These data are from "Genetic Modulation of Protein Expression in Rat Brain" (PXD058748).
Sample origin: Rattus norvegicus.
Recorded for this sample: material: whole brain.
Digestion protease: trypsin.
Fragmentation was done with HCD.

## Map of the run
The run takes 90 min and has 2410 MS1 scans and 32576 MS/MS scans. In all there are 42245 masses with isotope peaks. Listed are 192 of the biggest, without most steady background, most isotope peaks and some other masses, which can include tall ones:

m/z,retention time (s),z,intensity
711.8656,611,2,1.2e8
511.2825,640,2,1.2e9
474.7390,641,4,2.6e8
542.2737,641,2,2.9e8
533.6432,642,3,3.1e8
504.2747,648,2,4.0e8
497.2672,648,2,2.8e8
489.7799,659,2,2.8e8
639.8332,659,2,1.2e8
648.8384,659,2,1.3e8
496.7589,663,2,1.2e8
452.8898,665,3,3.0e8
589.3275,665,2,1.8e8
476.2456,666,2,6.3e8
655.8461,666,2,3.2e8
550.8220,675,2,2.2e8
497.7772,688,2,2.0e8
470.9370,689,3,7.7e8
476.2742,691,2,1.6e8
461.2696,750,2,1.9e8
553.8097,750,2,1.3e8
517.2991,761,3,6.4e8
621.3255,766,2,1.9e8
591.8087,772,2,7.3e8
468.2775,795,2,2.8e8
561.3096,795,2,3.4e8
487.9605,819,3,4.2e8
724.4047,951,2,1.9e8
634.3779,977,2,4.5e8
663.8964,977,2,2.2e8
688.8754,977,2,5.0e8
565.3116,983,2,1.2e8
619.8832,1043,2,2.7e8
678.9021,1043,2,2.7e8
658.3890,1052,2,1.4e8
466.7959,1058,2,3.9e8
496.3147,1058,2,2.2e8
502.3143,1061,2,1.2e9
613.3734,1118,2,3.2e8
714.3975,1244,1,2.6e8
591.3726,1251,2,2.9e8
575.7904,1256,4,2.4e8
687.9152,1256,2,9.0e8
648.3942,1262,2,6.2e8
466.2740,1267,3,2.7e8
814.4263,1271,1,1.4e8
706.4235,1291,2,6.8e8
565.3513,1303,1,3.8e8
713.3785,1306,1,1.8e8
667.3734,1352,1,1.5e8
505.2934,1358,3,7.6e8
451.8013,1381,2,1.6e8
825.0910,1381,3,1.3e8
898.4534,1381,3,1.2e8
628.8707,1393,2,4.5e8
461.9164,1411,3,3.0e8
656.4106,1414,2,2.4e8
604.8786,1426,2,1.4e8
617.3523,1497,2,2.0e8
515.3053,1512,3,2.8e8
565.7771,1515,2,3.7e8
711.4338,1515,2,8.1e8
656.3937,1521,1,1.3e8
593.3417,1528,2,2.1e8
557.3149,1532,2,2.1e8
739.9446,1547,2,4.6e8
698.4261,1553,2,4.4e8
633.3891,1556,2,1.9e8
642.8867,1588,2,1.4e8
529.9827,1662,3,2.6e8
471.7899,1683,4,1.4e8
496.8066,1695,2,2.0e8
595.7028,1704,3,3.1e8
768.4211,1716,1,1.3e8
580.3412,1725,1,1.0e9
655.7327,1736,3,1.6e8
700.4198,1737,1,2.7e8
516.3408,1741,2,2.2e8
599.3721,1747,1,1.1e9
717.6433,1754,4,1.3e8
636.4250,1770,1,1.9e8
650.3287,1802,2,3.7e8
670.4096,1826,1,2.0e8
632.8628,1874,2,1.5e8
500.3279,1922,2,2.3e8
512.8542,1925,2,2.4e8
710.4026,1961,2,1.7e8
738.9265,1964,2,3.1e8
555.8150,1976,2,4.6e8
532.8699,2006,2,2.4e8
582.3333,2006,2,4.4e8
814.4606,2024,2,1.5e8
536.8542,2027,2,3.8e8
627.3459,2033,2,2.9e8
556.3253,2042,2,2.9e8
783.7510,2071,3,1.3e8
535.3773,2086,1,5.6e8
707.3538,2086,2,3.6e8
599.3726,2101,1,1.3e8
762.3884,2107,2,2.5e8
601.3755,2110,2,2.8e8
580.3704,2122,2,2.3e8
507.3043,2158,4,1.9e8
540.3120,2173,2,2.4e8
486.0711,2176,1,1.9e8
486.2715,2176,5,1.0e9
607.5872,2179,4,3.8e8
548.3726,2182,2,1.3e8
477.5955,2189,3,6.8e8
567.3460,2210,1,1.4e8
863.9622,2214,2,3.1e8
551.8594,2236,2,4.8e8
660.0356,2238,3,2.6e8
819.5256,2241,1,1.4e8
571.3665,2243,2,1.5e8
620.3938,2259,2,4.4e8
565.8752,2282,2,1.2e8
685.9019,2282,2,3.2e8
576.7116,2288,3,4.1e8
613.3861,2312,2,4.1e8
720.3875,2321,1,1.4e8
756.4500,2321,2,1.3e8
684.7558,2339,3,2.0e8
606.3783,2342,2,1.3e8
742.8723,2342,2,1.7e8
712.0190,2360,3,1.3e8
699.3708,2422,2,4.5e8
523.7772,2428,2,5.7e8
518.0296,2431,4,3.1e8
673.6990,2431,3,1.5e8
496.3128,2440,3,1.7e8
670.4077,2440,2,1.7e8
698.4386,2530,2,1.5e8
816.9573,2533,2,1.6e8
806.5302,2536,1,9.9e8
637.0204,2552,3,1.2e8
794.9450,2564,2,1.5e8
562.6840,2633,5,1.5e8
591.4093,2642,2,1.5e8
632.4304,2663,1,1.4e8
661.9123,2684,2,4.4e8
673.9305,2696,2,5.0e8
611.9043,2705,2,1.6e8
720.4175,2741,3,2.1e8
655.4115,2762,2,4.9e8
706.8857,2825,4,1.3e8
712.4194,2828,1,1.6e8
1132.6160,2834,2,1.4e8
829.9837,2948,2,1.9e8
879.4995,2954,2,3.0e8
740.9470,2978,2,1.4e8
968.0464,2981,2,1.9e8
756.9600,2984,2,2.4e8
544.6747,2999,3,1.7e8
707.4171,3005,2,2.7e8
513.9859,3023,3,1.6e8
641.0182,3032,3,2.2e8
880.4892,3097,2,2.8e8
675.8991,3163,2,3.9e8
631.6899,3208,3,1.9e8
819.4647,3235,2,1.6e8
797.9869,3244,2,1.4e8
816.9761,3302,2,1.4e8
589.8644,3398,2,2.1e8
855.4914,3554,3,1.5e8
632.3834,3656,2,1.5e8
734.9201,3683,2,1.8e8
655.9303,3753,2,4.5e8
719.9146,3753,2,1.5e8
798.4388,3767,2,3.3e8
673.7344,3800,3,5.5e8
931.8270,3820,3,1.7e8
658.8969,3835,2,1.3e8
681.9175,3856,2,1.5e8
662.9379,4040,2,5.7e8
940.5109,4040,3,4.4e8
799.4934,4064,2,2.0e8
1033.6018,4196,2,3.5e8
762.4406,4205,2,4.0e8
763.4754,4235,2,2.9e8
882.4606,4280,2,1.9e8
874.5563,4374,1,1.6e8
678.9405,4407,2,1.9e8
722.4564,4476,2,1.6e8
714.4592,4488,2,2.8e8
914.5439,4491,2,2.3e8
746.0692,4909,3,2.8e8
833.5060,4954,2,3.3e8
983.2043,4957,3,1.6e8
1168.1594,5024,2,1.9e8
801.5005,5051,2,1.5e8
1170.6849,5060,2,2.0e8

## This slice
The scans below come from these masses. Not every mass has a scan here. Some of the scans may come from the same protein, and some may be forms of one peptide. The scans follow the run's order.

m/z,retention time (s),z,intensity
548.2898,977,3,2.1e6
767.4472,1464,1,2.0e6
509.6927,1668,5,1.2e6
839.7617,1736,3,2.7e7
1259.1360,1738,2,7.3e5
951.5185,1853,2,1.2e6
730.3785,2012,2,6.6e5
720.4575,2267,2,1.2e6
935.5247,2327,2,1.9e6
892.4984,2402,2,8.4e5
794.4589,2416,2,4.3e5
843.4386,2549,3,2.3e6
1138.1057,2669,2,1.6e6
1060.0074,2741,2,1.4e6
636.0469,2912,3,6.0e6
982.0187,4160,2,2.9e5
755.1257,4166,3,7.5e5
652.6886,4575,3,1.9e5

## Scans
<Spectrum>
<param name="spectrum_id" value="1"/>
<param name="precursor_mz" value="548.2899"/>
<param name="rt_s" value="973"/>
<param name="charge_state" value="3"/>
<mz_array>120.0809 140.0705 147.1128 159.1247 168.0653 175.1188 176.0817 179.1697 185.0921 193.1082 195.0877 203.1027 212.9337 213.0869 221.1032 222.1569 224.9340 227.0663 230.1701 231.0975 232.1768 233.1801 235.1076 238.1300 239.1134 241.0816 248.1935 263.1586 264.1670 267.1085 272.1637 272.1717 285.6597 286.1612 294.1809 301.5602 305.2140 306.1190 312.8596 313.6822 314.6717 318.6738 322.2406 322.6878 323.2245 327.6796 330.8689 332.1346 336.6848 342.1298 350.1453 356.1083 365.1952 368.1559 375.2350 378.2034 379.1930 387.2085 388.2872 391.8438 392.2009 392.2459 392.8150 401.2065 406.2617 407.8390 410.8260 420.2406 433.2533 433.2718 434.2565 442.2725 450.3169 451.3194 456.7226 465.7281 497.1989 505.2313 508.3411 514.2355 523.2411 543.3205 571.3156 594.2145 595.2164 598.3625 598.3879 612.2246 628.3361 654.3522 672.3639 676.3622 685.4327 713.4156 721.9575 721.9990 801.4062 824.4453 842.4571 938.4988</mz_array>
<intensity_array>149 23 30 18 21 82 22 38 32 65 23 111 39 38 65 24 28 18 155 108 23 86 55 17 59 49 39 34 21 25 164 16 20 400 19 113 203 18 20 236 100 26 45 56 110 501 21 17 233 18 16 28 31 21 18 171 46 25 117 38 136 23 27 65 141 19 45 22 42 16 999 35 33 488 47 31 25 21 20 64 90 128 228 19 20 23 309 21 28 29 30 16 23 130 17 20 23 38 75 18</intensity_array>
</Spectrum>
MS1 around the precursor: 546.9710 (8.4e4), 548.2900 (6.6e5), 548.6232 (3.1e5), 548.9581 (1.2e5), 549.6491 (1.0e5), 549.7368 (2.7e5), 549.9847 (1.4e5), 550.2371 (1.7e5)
Peptide: (+304.21)-EHTEEDFK(+304.21) (99%)
Source protein: Mitochondrial ribosomal protein L48 (Mrpl48, A0ABK0LPD6)
Explained peaks:
b1: 434.2565
b3-H2O++: 327.6796
y1: 451.3194
b2++: 286.1612
y2: 598.3879
b3++: 336.6848
b2: 571.3156
intact tag: 305.2140
immonium F: 120.0809
a1: 406.2617
b4-H2O++: 392.2009
y3: 713.4156
a2: 543.3205
int(TE-CO): 203.1027
int(TE): 231.0975
b6++: 523.2411
y4: 842.4571
int(HT-H2O): 221.1032
b4++: 401.2065
b6-H2O++: 514.2355
int(HT): 239.1134
b5-H2O++: 456.7226
y4-H2O: 824.4453
int(TE-H2O): 213.0869
b5++: 465.7281
b3: 672.3639
b3-H2O: 654.3522
int(HTEE): 497.1989
b4: 801.4062
int(HTE): 368.1559
int(HTE-H2O): 350.1453

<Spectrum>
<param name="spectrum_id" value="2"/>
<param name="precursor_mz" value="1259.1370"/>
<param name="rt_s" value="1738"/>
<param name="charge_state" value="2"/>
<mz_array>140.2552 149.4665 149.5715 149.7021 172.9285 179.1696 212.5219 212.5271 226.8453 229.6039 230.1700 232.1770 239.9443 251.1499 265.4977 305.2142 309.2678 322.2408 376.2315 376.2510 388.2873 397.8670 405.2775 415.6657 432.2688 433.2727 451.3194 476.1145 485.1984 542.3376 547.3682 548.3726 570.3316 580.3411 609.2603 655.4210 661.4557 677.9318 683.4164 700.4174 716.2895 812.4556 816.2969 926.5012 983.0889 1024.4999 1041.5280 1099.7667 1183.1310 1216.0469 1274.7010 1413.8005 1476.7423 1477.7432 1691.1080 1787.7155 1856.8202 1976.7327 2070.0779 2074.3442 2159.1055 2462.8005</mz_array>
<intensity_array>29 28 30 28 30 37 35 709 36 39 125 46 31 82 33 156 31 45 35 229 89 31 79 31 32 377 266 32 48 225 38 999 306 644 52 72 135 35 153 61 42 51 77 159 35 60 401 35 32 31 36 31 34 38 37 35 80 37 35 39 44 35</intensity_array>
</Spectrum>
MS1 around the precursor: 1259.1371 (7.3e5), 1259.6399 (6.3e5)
Peptide: (+304.21)-QHLENDPGSNEDTDIPK(+304.21) (99%)
Source protein: Thioredoxin-like protein 1 (Txnl1, Q920J4)
Explained peaks:
y2: 548.3726
b6: 1041.5280
b1: 433.2727
b2: 570.3316
y1: 451.3194
a2: 542.3376
b5: 926.5012
intact tag: 305.2142
b3: 683.4164
y3: 661.4557
int(HL): 251.1499
b14: 1856.8202
a1: 405.2775
a3: 655.4210
b6-NH3: 1024.4999
b4: 812.4556
int(PGSNE): 485.1984
y11 13C: 1477.7432
y11: 1476.7423

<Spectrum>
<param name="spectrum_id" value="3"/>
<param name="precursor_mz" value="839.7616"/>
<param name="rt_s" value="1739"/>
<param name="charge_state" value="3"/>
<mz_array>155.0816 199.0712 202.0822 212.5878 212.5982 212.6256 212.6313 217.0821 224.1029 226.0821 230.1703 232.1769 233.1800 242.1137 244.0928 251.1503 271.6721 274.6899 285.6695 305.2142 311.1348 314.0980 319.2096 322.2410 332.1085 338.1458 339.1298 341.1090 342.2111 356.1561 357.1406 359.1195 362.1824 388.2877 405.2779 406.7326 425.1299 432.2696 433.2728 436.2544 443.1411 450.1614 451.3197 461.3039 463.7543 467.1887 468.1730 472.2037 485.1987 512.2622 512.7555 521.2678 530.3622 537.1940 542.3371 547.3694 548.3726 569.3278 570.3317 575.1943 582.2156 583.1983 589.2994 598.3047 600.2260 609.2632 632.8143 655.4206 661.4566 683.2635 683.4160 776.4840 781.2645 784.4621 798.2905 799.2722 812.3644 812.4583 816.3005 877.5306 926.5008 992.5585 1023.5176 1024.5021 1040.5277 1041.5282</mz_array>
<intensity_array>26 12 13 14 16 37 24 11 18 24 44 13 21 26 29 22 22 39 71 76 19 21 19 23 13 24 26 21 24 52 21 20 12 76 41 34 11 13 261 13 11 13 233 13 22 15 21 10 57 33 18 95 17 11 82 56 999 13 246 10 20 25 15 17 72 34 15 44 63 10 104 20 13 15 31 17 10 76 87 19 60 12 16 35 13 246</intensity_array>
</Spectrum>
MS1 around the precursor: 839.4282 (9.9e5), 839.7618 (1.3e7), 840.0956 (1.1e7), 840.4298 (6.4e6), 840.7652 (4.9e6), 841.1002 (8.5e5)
Same neutral mass as scan 2, at another charge and at about the same time. Shared peaks include that scan's b2, b3, b4, b5, b6, y1, y2 and y3.
Peptide: (+304.21)-QHLENDPGSNEDTDIPK(+304.21) (99%)
Source protein: Thioredoxin-like protein 1 (Txnl1, Q920J4)
Explained peaks:
y2: 548.3726
b1: 433.2728
b2: 570.3317
b6: 1041.5282
y1: 451.3197
b3: 683.4160
b6++: 521.2678
a2: 542.3371
b4: 812.4583
intact tag: 305.2142
int(PGSNED): 600.2260
b2++: 285.6695
y3: 661.4566
b5: 926.5008
int(PGSNE): 485.1987
int(PGSN): 356.1561
a3: 655.4206
a1: 405.2779
y2++: 274.6899
b6-NH3: 1024.5021
b4++: 406.7326
b6-H2O++: 512.2622
int(EN): 244.0928
int(PG): 155.0816
int(PGS): 242.1137
b3++: 342.2111
int(EN-H2O): 226.0821
int(HL): 251.1503
b5++: 463.7543
int(DTD-H2O): 314.0980
int(END-H2O): 341.1090
int(DPGS): 357.1406
int(END): 359.1195
y4: 776.4840
y5: 877.5306
b6-NH3++: 512.7555
int(PGS-H2O): 224.1029
y2-H2O: 530.3622
b8++: 598.3047
b6-H2O: 1023.5176
a4: 784.4621
b9-H2O++: 632.8143
b8-H2O++: 589.2994
int(SN): 202.0822
int(DTD): 332.1085
int(DT-H2O): 199.0712
y6: 992.5585
int(DT): 217.0821
int(LEND): 472.2037
b12-NH3++: 812.3644

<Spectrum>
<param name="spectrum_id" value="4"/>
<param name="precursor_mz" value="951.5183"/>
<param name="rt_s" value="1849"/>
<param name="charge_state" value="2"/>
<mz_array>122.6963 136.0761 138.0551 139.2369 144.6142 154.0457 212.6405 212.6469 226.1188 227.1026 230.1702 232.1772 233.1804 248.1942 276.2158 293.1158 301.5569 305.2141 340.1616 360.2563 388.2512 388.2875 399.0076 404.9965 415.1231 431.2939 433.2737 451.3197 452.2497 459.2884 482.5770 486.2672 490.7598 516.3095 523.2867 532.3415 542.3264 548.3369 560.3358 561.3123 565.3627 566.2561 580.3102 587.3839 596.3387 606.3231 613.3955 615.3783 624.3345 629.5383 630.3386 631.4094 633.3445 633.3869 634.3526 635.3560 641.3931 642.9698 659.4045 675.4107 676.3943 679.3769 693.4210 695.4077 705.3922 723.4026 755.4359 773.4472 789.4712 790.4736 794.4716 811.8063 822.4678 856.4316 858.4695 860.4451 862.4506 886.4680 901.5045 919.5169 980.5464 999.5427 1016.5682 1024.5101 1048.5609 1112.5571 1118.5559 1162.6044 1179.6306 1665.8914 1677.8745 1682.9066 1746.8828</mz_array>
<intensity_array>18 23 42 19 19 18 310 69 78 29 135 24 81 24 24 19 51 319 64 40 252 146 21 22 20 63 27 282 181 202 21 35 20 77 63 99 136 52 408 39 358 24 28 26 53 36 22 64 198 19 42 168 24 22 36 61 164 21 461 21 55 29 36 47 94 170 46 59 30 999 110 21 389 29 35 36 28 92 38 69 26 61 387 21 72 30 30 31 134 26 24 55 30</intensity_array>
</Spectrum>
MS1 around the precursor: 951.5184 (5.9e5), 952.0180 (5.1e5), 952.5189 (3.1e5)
Peptide: (+304.21)-M(+15.99)ATVYPEPQNK(+304.21) (99%)
Source protein: NADP-dependent malic enzyme (Me1, P13697)
Explained peaks:
y4: 790.4736
b4-CH4SO: 659.4045
b3-CH4SO: 560.3358
b5-CH4SO: 822.4678
y6: 1016.5682
y2: 565.3627
intact tag: 305.2141
y1: 451.3197
b2-CH4SO: 459.2884
b3: 624.3345
b1: 452.2497
b4: 723.4026
y7: 1179.6306
b4-H2O: 705.3922
b5: 886.4680
b7-CH4SO: 1048.5609
y5: 919.5169
int(PQN): 340.1616
b2: 523.2867
y6-NH3: 999.5427
y4-NH3: 773.4472
y3-NH3: 676.3943
a3: 596.3387
y2-NH3: 548.3369
a4: 695.4077
y5-H2O: 901.5045
b3-H2O: 606.3231
y3: 693.4210
a5: 858.4695
y7-NH3: 1162.6044
b7: 1112.5571
int(PEPQN): 566.2561
immonium Y: 136.0761
y3-H2O: 675.4107

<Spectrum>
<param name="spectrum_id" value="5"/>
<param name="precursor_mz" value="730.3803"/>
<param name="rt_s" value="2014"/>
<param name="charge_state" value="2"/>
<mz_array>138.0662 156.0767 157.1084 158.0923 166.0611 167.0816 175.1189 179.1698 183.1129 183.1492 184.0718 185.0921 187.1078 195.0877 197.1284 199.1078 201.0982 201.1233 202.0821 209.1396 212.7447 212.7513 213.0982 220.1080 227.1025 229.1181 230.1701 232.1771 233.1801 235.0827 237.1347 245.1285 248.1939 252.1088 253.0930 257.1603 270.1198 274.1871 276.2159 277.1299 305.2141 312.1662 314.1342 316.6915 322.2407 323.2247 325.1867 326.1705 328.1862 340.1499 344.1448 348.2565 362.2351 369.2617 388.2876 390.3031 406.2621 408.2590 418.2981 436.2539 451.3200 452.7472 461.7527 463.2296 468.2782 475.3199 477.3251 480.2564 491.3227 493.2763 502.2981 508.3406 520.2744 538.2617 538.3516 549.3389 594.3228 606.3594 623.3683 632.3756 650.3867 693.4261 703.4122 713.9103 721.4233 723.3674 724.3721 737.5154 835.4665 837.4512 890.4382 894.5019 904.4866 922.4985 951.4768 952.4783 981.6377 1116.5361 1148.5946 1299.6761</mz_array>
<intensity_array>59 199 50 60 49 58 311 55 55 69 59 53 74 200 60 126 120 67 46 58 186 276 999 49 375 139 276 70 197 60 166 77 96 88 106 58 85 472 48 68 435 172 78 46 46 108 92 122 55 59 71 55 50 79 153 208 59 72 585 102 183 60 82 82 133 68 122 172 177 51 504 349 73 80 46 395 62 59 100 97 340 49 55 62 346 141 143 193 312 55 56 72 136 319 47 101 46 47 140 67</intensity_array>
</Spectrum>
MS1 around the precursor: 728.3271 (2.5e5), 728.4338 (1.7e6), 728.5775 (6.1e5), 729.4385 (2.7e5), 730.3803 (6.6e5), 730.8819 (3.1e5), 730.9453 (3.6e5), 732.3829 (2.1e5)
Peptide: (+304.21)-LMTANSPEVHG (99%)
Source protein: Stannin (Snn, P61808)
Explained peaks:
y2: 213.0982
b1: 418.2981
intact tag: 305.2141
b2: 549.3389
b4: 721.4233
b3: 650.3867
b6: 922.4985
b5: 835.4665
a1: 390.3031
y2-H2O: 195.0877
y3: 312.1662
b8: 1148.5946
b6-H2O: 904.4866
int(PEV): 326.1705
b3-H2O: 632.3756
int(PEVH): 463.2296
y5: 538.2617
int(SPE): 314.1342
a6: 894.5019
b4-H2O: 703.4122
a4: 693.4261

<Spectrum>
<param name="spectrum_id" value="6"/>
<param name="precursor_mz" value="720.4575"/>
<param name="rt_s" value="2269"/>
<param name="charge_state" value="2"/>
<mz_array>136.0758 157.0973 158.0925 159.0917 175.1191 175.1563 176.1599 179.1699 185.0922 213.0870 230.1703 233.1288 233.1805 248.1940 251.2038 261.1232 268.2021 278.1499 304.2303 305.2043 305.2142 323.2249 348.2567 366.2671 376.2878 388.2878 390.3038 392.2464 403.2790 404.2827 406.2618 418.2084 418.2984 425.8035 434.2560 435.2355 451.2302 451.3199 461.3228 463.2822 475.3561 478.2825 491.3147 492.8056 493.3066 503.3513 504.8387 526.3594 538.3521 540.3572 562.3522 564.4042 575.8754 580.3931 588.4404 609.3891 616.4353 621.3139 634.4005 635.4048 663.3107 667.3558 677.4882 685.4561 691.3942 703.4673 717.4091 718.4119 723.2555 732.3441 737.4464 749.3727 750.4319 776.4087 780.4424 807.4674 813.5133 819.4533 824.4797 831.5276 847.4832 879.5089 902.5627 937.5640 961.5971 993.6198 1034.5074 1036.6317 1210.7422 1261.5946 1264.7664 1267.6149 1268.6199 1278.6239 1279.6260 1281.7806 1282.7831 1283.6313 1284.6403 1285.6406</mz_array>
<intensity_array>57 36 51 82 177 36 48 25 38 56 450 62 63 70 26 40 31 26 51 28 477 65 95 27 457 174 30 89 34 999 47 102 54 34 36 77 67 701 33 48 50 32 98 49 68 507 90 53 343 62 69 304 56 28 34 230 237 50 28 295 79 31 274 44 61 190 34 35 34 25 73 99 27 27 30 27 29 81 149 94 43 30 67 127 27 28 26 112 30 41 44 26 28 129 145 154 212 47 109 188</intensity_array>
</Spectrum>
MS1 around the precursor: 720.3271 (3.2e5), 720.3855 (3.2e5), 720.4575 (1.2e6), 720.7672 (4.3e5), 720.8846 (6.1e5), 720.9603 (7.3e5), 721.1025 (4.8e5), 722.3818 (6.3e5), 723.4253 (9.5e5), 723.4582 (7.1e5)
Peptide: (+304.21)-VVLSQASK(+304.21) (99%)
Source protein: Protein transport protein Sec31A (Sec31a, Q9Z2Q1)
Explained peaks:
b1: 404.2827
y1: 451.3199
b2: 503.3513
intact tag: 305.2142
a1: 376.2878
y2: 538.3521
b3: 616.4353
y3: 609.3891
b4: 703.4673
y5: 824.4797
y6: 937.5640
y7: 1036.6317
b5: 831.5276
y4: 737.4464
b6: 902.5627
a2: 475.3561
b4-H2O: 685.4561
a3: 588.4404
b5-H2O: 813.5133

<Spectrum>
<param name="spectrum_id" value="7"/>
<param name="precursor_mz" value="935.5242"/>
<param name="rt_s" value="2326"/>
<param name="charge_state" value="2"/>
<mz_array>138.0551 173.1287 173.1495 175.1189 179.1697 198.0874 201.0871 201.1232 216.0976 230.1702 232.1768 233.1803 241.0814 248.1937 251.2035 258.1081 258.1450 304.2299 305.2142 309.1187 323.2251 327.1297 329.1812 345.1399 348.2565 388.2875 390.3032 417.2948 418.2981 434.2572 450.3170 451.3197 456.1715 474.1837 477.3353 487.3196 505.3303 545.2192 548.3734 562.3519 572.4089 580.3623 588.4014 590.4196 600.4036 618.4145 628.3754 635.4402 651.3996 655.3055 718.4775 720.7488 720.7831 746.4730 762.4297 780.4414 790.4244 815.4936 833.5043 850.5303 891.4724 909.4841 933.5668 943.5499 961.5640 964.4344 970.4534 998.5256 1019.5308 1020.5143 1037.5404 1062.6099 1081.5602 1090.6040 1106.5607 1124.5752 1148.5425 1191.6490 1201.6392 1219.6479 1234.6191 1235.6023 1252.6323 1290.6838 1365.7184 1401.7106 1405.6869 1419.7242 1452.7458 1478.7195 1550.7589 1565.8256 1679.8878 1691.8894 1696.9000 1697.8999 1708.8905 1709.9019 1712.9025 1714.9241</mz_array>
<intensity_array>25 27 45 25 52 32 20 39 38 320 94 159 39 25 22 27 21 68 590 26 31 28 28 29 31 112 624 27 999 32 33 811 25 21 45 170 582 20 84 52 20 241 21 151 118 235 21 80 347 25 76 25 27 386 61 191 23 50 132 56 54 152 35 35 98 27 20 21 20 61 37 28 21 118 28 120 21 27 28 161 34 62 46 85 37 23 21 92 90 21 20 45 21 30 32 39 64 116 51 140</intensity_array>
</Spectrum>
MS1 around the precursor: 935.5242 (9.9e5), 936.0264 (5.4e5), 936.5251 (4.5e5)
Peptide: (+304.21)-ISLQSQEEAEK(+304.21) (99%)
Source protein: NHS-like 2 (Nhsl2, A0ABK0LAX7)
Explained peaks:
b1: 418.2981
y1: 451.3197
a1: 390.3032
intact tag: 305.2142
b2: 505.3303
b4: 746.4730
y3: 651.3996
y2: 580.3623
b3: 618.4145
y4: 780.4414
b2-H2O: 487.3196
b8: 1219.6479
y5: 909.4841
a3: 590.4196
b5: 833.5043
y7: 1124.5752
b7: 1090.6040
b3-H2O: 600.4036
b6: 961.5640
b10: 1419.7242
y10: 1452.7458
b9: 1290.6838
a4: 718.4775
y8-NH3: 1235.6023
y6-NH3: 1020.5143
y4-H2O: 762.4297
y5-H2O: 891.4724
y2-H2O: 562.3519
b5-H2O: 815.4936
y8: 1252.6323
a2: 477.3353
int(SL): 201.1232
int(QS): 216.0976
y6: 1037.5404
y9: 1365.7184
b6-H2O: 943.5499
a6: 933.5668
y8-H2O: 1234.6191
int(QS-H2O): 198.0874
int(SQE): 345.1399
a7: 1062.6099
b8-H2O: 1201.6392
y7-H2O: 1106.5607
int(SQE-H2O): 327.1297
int(SLQ): 329.1812
int(SL-CO): 173.1287
a8: 1191.6490
int(QE): 258.1081
b10-H2O: 1401.7106
int(SQEE): 474.1837
int(EA): 201.0871
y6-H2O: 1019.5308

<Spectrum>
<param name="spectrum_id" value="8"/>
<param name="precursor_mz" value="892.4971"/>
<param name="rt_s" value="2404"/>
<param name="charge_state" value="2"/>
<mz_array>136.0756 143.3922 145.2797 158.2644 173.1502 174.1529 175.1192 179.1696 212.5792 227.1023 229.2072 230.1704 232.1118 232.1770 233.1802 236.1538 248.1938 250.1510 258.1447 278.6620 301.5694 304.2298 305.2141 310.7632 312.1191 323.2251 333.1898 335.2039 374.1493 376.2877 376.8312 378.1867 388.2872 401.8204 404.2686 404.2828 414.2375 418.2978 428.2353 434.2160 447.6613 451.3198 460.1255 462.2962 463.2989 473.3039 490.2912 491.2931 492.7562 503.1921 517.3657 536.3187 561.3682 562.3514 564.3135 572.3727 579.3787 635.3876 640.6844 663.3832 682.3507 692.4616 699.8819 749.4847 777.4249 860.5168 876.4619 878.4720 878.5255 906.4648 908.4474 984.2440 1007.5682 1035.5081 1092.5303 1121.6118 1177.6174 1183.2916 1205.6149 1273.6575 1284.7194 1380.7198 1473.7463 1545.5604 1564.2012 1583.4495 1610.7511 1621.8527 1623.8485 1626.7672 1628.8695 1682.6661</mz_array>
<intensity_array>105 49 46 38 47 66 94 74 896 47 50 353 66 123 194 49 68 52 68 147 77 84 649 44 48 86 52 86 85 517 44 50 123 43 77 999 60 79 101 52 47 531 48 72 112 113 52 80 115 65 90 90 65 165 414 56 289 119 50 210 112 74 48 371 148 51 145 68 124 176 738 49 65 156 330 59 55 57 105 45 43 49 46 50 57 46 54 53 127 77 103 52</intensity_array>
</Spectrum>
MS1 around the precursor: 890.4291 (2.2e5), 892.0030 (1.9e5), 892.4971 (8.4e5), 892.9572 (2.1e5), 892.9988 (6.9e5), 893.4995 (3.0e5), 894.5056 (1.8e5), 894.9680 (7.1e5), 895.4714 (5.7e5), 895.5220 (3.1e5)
Peptide: (+304.21)-VC(+57.02)VNEEGIQK(+304.21) (99%)
Source protein: Dihydroxyacetone phosphate acyltransferase (Gnpat, Q9ES71)
Explained peaks:
b1: 404.2828
intact tag: 305.2141
y1: 451.3198
a1: 376.2877
b2: 564.3135
y4: 749.4847
b7: 1092.5303
y2: 579.3787
b3: 663.3832
b5: 906.4648
y2-NH3: 562.3514
b6: 1035.5081
b4: 777.4249
y5: 878.5255
a3: 635.3876
y9-NH3++: 682.3507
b8: 1205.6149
a2: 536.3187
int(C(+57.02)VN): 374.1493
y3: 692.4616
a5: 878.4720
y2-H2O: 561.3682
y6: 1007.5682
int(C(+57.02)VNE): 503.1921
y7: 1121.6118
a8: 1177.6174
y5-H2O: 860.5168
y9: 1380.7198

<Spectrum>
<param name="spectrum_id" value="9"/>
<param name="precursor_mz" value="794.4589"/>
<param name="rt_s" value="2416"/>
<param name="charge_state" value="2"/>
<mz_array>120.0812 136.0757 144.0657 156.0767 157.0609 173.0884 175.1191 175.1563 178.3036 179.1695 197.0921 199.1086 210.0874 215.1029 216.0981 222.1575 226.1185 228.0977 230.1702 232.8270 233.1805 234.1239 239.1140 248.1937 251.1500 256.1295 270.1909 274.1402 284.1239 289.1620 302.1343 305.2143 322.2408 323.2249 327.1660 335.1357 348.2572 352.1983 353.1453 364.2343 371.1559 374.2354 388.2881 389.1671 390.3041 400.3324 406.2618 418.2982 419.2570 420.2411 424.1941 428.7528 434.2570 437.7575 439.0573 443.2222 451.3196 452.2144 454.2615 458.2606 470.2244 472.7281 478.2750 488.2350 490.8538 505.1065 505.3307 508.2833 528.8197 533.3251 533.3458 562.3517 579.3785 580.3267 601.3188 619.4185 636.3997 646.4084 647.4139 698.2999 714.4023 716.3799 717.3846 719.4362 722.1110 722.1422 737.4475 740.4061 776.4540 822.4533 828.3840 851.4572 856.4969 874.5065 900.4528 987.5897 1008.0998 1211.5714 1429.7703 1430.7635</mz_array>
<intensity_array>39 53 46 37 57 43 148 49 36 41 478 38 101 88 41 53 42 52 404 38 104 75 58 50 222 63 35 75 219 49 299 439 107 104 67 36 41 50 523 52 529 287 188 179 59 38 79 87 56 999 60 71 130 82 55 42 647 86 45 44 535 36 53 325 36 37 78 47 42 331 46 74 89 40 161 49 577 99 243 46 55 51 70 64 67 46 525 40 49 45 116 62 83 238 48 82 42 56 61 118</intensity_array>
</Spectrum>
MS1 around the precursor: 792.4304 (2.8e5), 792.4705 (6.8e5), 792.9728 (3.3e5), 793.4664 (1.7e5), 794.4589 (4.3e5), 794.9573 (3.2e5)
Peptide: (+42.01)-TASSVLLHTGQK(+304.21) (99%)
Source protein: Aldo-keto reductase family 1 member A1 (Akr1a1, P51635)
Explained peaks:
y1: 451.3196
y3: 636.3997
b5-H2O: 470.2244
b4-H2O: 371.1559
y4: 737.4475
b2-H2O: 197.0921
intact tag: 305.2143
b5: 488.2350
b3: 302.1343
y5: 874.5065
int(LH): 251.1500
b3-H2O: 284.1239
b4: 389.1671
b6: 601.3188
y2: 579.3785
b2: 215.1029
y5-H2O: 856.4969
y6: 987.5897
a3: 274.1402
y2-NH3: 562.3517
y4-H2O: 719.4362
b8: 851.4572
int(HTGQ): 424.1941
int(HT): 239.1140
b7: 714.4023
int(LLH): 364.2343
int(LHT): 352.1983
b1: 144.0657

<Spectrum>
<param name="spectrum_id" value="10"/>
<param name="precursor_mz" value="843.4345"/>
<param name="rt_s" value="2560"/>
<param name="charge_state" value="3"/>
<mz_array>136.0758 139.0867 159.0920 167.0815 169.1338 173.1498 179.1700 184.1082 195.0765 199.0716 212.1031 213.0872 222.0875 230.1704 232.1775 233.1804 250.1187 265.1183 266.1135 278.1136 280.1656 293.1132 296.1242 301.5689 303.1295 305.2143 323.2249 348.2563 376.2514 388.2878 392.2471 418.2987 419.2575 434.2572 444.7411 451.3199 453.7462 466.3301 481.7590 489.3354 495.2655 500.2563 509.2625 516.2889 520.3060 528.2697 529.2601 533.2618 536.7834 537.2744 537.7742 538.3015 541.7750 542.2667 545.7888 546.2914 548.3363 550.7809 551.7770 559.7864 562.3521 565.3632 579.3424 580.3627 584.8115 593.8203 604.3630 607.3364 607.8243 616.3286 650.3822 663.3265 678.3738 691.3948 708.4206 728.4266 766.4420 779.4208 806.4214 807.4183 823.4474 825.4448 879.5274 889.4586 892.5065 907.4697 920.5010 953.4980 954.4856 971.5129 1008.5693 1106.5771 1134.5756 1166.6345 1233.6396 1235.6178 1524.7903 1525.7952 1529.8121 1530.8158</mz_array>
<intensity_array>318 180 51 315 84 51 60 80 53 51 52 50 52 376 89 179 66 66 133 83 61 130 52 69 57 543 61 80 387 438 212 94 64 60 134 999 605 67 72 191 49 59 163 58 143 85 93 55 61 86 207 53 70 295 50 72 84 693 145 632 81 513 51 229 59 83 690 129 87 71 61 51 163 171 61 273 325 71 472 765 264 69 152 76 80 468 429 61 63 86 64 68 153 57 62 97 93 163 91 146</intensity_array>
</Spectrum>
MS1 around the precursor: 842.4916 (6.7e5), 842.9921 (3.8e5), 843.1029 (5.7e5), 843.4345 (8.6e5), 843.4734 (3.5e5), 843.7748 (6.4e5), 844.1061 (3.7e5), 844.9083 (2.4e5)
Peptide: (+304.21)-ALDSDM(+15.99)QTLVYENYNK(+304.21) (99%)
Source protein: Vacuolar protein sorting-associated protein 51 homolog (Vps51, A6HZC7)
Explained peaks:
y1: 451.3199
b3: 604.3630
intact tag: 305.2143
y2: 565.3632
b5: 806.4214
b1: 376.2514
immonium Y: 136.0758
y3: 728.4266
b2: 489.3354
b4: 691.3948
y6: 1134.5756
y5: 971.5129
y2-NH3: 548.3363
a1: 348.2563
b6-CH4SO: 889.4586
y10-H2O++: 779.4208
y4-NH3: 825.4448
y5-NH3: 954.4856
y7: 1233.6396
y5-H2O: 953.4980

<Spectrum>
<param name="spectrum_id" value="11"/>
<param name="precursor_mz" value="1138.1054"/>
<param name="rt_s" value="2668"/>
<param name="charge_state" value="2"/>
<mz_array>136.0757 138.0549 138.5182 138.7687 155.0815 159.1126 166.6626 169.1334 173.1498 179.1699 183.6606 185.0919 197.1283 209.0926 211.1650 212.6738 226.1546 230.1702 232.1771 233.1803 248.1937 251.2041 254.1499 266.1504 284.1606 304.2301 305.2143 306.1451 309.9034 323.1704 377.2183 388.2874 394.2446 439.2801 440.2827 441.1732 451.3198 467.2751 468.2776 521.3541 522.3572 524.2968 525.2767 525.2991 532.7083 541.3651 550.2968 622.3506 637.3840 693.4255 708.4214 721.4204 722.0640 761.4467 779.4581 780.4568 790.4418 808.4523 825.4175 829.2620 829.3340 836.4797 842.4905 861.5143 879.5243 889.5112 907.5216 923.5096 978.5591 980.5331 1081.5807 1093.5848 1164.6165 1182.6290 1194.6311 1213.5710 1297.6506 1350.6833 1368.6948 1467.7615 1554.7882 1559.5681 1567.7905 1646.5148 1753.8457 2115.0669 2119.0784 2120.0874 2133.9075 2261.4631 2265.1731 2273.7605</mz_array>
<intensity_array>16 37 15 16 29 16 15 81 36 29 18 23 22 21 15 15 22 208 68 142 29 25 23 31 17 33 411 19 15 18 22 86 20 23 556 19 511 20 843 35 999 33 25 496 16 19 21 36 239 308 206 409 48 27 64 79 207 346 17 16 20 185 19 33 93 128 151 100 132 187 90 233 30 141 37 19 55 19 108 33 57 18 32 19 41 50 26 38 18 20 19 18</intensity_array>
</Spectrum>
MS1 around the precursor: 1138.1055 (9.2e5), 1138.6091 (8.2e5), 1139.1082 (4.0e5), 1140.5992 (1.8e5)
Peptide: (+304.21)-YGPVSVADTTGSGAADAK(+304.21) (99%)
Source protein: Elongation factor 1-beta (Eef1b2, A6IPG1)
Explained peaks:
y2: 522.3572
b1: 468.2776
a1: 440.2827
y1: 451.3198
b2: 525.2991
intact tag: 305.2143
b4: 721.4204
b5: 808.4523
a4: 693.4255
y3: 637.3840
b8: 1093.5848
b5-H2O: 790.4418
y4: 708.4214
y8: 980.5331
y6: 836.4797
b6: 907.5216
y10: 1182.6290
b7: 978.5591
b6-H2O: 889.5112
y12: 1368.6948
y7: 923.5096
a6: 879.5243
y9: 1081.5807
int(PV-CO): 169.1334
a5: 780.4568
y5: 779.4581
y14: 1554.7882
y11: 1297.6506
b16: 1753.8457
b9: 1194.6311
b3: 622.3506
y13: 1467.7615
b14: 1567.7905
int(PVS-H2O): 266.1504
y10-H2O: 1164.6165
int(GP): 155.0815
y5-H2O: 761.4467
int(GPV): 254.1499
int(PV): 197.1283
y12-H2O: 1350.6833
int(PVS): 284.1606
immonium Y: 136.0757

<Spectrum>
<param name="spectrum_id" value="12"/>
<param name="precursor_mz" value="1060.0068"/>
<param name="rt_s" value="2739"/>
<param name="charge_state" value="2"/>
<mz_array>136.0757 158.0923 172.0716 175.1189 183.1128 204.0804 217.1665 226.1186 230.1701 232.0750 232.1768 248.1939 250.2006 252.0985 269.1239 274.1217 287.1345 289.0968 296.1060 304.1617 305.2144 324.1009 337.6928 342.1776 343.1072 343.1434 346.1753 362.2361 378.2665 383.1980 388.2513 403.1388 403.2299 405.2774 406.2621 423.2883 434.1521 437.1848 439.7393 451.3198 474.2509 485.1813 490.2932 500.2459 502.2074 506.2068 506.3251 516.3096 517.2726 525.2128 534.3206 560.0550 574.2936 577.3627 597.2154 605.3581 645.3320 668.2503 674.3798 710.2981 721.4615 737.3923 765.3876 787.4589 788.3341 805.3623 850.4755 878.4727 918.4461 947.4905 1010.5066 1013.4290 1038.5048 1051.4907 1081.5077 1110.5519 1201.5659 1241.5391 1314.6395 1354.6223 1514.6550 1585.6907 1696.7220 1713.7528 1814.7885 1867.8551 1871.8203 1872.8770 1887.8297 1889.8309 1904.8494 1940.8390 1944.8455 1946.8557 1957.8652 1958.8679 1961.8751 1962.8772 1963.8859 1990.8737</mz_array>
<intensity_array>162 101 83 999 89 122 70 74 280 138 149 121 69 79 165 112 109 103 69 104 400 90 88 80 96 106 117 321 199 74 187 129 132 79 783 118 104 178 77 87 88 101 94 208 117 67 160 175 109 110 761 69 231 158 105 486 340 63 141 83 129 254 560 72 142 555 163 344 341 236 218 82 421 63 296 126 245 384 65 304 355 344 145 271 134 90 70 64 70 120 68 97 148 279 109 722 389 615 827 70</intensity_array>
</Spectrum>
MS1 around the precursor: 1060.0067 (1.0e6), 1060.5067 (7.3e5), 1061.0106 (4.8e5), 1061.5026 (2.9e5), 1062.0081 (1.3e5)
Peptide: (+304.21)-TQAC(+57.02)LC(+57.02)YIC(+57.02)AGNVER (99%)
Source protein: Protein transport protein Sec31A (Sec31a, Q9Z2Q1)
Explained peaks:
y1: 175.1189
b1: 406.2621
b2: 534.3206
b4: 765.3876
y7: 805.3623
b3: 605.3581
b6: 1038.5048
intact tag: 305.2144
y10: 1241.5391
y12: 1514.6550
b5: 878.4727
y13: 1585.6907
y8: 918.4461
y6: 645.3320
y11: 1354.6223
y9: 1081.5077
y14: 1713.7528
a4: 737.3923
b7: 1201.5659
y5: 574.2936
a6: 1010.5066
y4-NH3: 500.2459
a1: 378.2665
int(LC(+57.02)Y): 437.1848
b2-H2O: 516.3096
a5: 850.4755
immonium Y: 136.0757
a2: 506.3251
a3: 577.3627
y14-NH3: 1696.7220
y7-NH3: 788.3341
int(AC(+57.02)): 232.0750
y3: 403.2299
int(C(+57.02)AGN): 403.1388
int(AC(+57.02)-CO): 204.0804
int(C(+57.02)L): 274.1217
y4: 517.2726
y2-NH3: 287.1345
int(C(+57.02)LC(+57.02)Y): 597.2154
y2: 304.1617
int(C(+57.02)LC(+57.02)): 434.1521
int(C(+57.02)AG): 289.0968
y1-NH3: 158.0923
int(C(+57.02)Y): 324.1009
int(GN): 172.0716
int(AGNV): 342.1776
int(C(+57.02)Y-CO): 296.1060
b8: 1314.6395
precursor-NH3++: 1051.4907

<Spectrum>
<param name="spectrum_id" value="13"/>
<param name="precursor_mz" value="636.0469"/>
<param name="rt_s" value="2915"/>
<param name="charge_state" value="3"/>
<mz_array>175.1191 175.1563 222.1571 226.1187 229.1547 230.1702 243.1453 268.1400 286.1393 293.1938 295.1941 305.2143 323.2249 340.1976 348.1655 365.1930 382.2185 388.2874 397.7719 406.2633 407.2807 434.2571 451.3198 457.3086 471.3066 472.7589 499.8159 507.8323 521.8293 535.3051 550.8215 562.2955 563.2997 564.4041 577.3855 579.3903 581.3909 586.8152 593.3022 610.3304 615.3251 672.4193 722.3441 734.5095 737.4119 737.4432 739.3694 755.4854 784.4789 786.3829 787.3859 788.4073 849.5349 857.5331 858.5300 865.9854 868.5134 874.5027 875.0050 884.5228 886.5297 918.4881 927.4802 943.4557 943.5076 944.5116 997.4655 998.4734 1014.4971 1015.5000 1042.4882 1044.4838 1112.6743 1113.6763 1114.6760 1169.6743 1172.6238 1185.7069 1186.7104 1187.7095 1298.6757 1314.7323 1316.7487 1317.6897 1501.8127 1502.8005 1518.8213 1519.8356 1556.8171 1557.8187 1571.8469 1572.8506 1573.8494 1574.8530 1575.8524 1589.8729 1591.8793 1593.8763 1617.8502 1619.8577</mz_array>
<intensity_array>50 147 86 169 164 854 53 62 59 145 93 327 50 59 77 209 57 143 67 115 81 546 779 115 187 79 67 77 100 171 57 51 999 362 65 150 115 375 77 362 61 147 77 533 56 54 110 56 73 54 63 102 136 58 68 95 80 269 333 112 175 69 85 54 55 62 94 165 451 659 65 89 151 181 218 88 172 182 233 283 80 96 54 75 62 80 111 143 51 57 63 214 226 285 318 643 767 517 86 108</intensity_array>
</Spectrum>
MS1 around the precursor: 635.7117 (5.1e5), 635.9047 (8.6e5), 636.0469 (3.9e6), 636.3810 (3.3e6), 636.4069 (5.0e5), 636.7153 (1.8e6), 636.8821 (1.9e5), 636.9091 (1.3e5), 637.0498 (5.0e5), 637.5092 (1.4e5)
Peptide: (+304.21)-EEPQRLDGLLK(+304.21) (99%)
Source protein: SRC kinase signaling inhibitor 1 (Srcin1, Q9QXY2)
Explained peaks:
b2: 563.2997
y1: 451.3198
b1: 434.2571
y4: 734.5095
b7++: 586.8152
y2: 564.4041
int(PQRLD): 610.3304
intact tag: 305.2143
b7: 1172.6238
a2: 535.3051
y9++: 672.4193
y5: 849.5349
a1: 406.2633
b4: 788.4073
b5-NH3: 927.4802
b5++: 472.7589
b5: 944.5116
b8++: 615.3251
int(LDG): 286.1393
int(PQR): 382.2185

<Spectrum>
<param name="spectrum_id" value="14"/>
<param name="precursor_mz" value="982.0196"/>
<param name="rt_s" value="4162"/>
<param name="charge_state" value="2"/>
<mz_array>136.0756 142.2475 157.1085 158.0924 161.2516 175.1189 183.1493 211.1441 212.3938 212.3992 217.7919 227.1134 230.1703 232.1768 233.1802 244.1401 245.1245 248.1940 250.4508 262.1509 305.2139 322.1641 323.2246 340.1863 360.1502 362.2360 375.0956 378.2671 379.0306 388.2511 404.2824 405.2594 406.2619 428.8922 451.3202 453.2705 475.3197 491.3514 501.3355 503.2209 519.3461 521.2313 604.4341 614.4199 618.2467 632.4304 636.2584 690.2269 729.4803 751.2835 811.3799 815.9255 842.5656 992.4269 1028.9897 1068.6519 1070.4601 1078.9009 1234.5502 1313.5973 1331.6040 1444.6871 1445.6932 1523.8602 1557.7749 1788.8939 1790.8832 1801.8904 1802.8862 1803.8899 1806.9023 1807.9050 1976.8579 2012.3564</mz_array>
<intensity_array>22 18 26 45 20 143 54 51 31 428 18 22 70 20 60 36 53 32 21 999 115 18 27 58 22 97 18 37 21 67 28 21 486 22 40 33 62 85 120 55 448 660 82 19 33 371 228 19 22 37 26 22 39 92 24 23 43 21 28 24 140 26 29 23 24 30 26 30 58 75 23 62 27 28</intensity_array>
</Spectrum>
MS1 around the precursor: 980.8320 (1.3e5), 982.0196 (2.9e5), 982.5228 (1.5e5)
Peptide: (+304.21)-TLLPLELQDDGSDSR (99%)
Source protein: Vacuolar protein sorting-associated protein 72 homolog (Vps72, F7FDV0)
Explained peaks:
y2: 262.1509
y5: 521.2313
b1: 406.2619
b2: 519.3461
b3: 632.4304
y6: 636.2584
y1: 175.1189
y12: 1331.6040
b2-H2O: 501.3355
intact tag: 305.2139
y9: 992.4269
a2: 491.3514
a3: 604.4341
int(PLE): 340.1863
y5-H2O: 503.2209
int(LP-CO): 183.1493
y2-NH3: 245.1245
int(LP): 211.1441
y1-NH3: 158.0924
b5: 842.5656
y7: 751.2835
a1: 378.2671
y2-H2O: 244.1401
y6-H2O: 618.2467
int(LPLE): 453.2705
y13 13C: 1445.6932
y11: 1234.5502
y13: 1444.6871
y1-H2O: 157.1085
y12-H2O: 1313.5973
y14: 1557.7749
y3-NH3: 360.1502
b4: 729.4803
b3-H2O: 614.4199

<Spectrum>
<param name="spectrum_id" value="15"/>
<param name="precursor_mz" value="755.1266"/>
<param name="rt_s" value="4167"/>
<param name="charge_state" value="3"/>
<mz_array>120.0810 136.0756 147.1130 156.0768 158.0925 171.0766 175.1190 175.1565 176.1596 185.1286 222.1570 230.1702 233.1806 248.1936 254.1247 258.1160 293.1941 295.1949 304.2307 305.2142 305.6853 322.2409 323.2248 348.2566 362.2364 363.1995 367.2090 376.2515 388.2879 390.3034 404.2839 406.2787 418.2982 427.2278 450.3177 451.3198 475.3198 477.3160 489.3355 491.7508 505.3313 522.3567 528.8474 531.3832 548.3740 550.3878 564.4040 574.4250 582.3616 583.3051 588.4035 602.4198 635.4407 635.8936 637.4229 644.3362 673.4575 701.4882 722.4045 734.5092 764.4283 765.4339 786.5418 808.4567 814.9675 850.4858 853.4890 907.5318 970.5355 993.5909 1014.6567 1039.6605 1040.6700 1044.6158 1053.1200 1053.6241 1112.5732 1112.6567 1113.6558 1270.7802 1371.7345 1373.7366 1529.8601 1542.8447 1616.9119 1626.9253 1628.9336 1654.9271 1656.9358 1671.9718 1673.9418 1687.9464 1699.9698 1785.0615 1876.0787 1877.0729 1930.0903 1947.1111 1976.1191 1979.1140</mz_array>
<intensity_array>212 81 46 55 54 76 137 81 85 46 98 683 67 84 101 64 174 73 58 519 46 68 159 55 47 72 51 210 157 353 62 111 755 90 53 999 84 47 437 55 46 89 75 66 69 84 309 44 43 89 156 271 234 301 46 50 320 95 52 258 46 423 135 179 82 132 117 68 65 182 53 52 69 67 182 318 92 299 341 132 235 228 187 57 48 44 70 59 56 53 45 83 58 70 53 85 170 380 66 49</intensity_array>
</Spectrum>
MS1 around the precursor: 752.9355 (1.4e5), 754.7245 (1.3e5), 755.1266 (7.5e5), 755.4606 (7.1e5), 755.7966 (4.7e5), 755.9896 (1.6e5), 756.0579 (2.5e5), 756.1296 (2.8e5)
Peptide: (+304.21)-IALALNRVDGSDVALK(+304.21) (99%)
Source protein: Protein transport protein Sec31A (Sec31a, Q9Z2Q1)
Explained peaks:
y1: 451.3198
b1: 418.2982
intact tag: 305.2142
b2: 489.3355
b12++: 765.4339
a1: 390.3034
b4: 673.4575
y2: 564.4040
b9++: 635.8936
b3: 602.4198
y4: 734.5092
y3: 635.4407
b12: 1529.8601
y7: 993.5909
b5: 786.5418
b9: 1270.7802
b14++: 850.4858
b13++: 814.9675
b7++: 528.8474
b13: 1628.9336
b14: 1699.9698
a14: 1671.9718
b7-NH3: 1039.6605
a3: 574.4250

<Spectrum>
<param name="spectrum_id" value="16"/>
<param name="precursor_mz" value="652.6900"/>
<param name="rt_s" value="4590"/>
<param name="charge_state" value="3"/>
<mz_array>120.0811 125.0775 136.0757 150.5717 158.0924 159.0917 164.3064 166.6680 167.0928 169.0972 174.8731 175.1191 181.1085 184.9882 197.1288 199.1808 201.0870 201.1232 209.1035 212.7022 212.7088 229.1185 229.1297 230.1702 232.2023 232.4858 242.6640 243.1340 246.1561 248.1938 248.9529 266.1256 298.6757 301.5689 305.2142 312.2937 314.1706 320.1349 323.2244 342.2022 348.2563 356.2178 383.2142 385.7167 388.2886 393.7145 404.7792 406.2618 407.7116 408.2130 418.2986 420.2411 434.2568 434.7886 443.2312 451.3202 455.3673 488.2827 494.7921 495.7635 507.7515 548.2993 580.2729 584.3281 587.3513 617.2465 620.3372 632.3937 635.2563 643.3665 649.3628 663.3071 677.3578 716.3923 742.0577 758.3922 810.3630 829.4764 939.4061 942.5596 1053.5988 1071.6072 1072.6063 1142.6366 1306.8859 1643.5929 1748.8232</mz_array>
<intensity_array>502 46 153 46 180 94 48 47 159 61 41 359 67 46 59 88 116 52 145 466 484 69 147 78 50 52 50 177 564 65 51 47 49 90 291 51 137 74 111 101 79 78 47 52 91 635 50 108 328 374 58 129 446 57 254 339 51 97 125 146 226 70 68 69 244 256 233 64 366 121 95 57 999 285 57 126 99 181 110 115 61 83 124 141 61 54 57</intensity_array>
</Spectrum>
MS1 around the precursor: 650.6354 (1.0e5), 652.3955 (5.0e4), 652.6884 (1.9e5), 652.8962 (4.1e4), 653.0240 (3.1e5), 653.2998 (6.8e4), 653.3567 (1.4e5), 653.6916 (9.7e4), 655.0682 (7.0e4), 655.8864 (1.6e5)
Peptide: (+304.21)-EWGHAELLEVLEAR (99%)
Source protein: DNA-directed RNA polymerase (Polrmt, A6K8X9)
Explained peaks:
b3: 677.3578
y2: 246.1561
b1: 434.2568
y1: 175.1191
b4++: 407.7116
intact tag: 305.2142
y6: 716.3923
b5++: 443.2312
y5: 587.3513
b2: 620.3372
b6++: 507.7515
y7: 829.4764
y1-NH3: 158.0924
y2-NH3: 229.1297
y10: 1142.6366
int(AEL): 314.1706
y8: 942.5596
a1: 406.2618
int(LEV): 342.2022
y4: 488.2827
a3: 649.3628
immonium W: 159.0917
y9: 1071.6072
int(ELL): 356.2178
y9-H2O: 1053.5988
int(GHA): 266.1256

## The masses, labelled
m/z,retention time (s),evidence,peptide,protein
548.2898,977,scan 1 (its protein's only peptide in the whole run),(+304.21)-EHTEEDFK(+304.21),Mrpl48 (rests on one peptide)
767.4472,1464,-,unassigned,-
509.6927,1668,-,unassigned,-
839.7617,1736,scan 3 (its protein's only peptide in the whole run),(+304.21)-QHLENDPGSNEDTDIPK(+304.21),Txnl1 (rests on one peptide)
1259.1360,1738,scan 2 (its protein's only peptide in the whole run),(+304.21)-QHLENDPGSNEDTDIPK(+304.21),Txnl1 (rests on one peptide)
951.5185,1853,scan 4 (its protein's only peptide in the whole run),(+304.21)-M(+15.99)ATVYPEPQNK(+304.21),Me1 (rests on one peptide)
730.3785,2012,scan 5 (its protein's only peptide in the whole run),(+304.21)-LMTANSPEVHG,Snn (rests on one peptide)
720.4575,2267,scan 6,(+304.21)-VVLSQASK(+304.21),Sec31a
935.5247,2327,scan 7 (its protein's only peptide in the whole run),(+304.21)-ISLQSQEEAEK(+304.21),Nhsl2 (rests on one peptide)
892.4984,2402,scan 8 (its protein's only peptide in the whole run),(+304.21)-VC(+57.02)VNEEGIQK(+304.21),Gnpat (rests on one peptide)
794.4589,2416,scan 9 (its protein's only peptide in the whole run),(+42.01)-TASSVLLHTGQK(+304.21),Akr1a1 (rests on one peptide)
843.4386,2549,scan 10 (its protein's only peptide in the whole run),(+304.21)-ALDSDM(+15.99)QTLVYENYNK(+304.21),Vps51 (rests on one peptide)
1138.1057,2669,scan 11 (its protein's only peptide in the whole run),(+304.21)-YGPVSVADTTGSGAADAK(+304.21),Eef1b2 (rests on one peptide)
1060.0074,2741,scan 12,(+304.21)-TQAC(+57.02)LC(+57.02)YIC(+57.02)AGNVER,Sec31a
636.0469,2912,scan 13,(+304.21)-EEPQRLDGLLK(+304.21),Srcin1
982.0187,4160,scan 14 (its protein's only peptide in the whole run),(+304.21)-TLLPLELQDDGSDSR,Vps72 (rests on one peptide)
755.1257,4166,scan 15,(+304.21)-IALALNRVDGSDVALK(+304.21),Sec31a
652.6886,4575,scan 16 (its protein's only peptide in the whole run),(+304.21)-EWGHAELLEVLEAR,Polrmt (rests on one peptide)

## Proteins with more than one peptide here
- Scans 6, 12 and 15: 3 peptides of Protein transport protein Sec31A (Sec31a, Q9Z2Q1). These scans cover residues 503-518, 686-700 and 1239-1246 of its 1249 residues.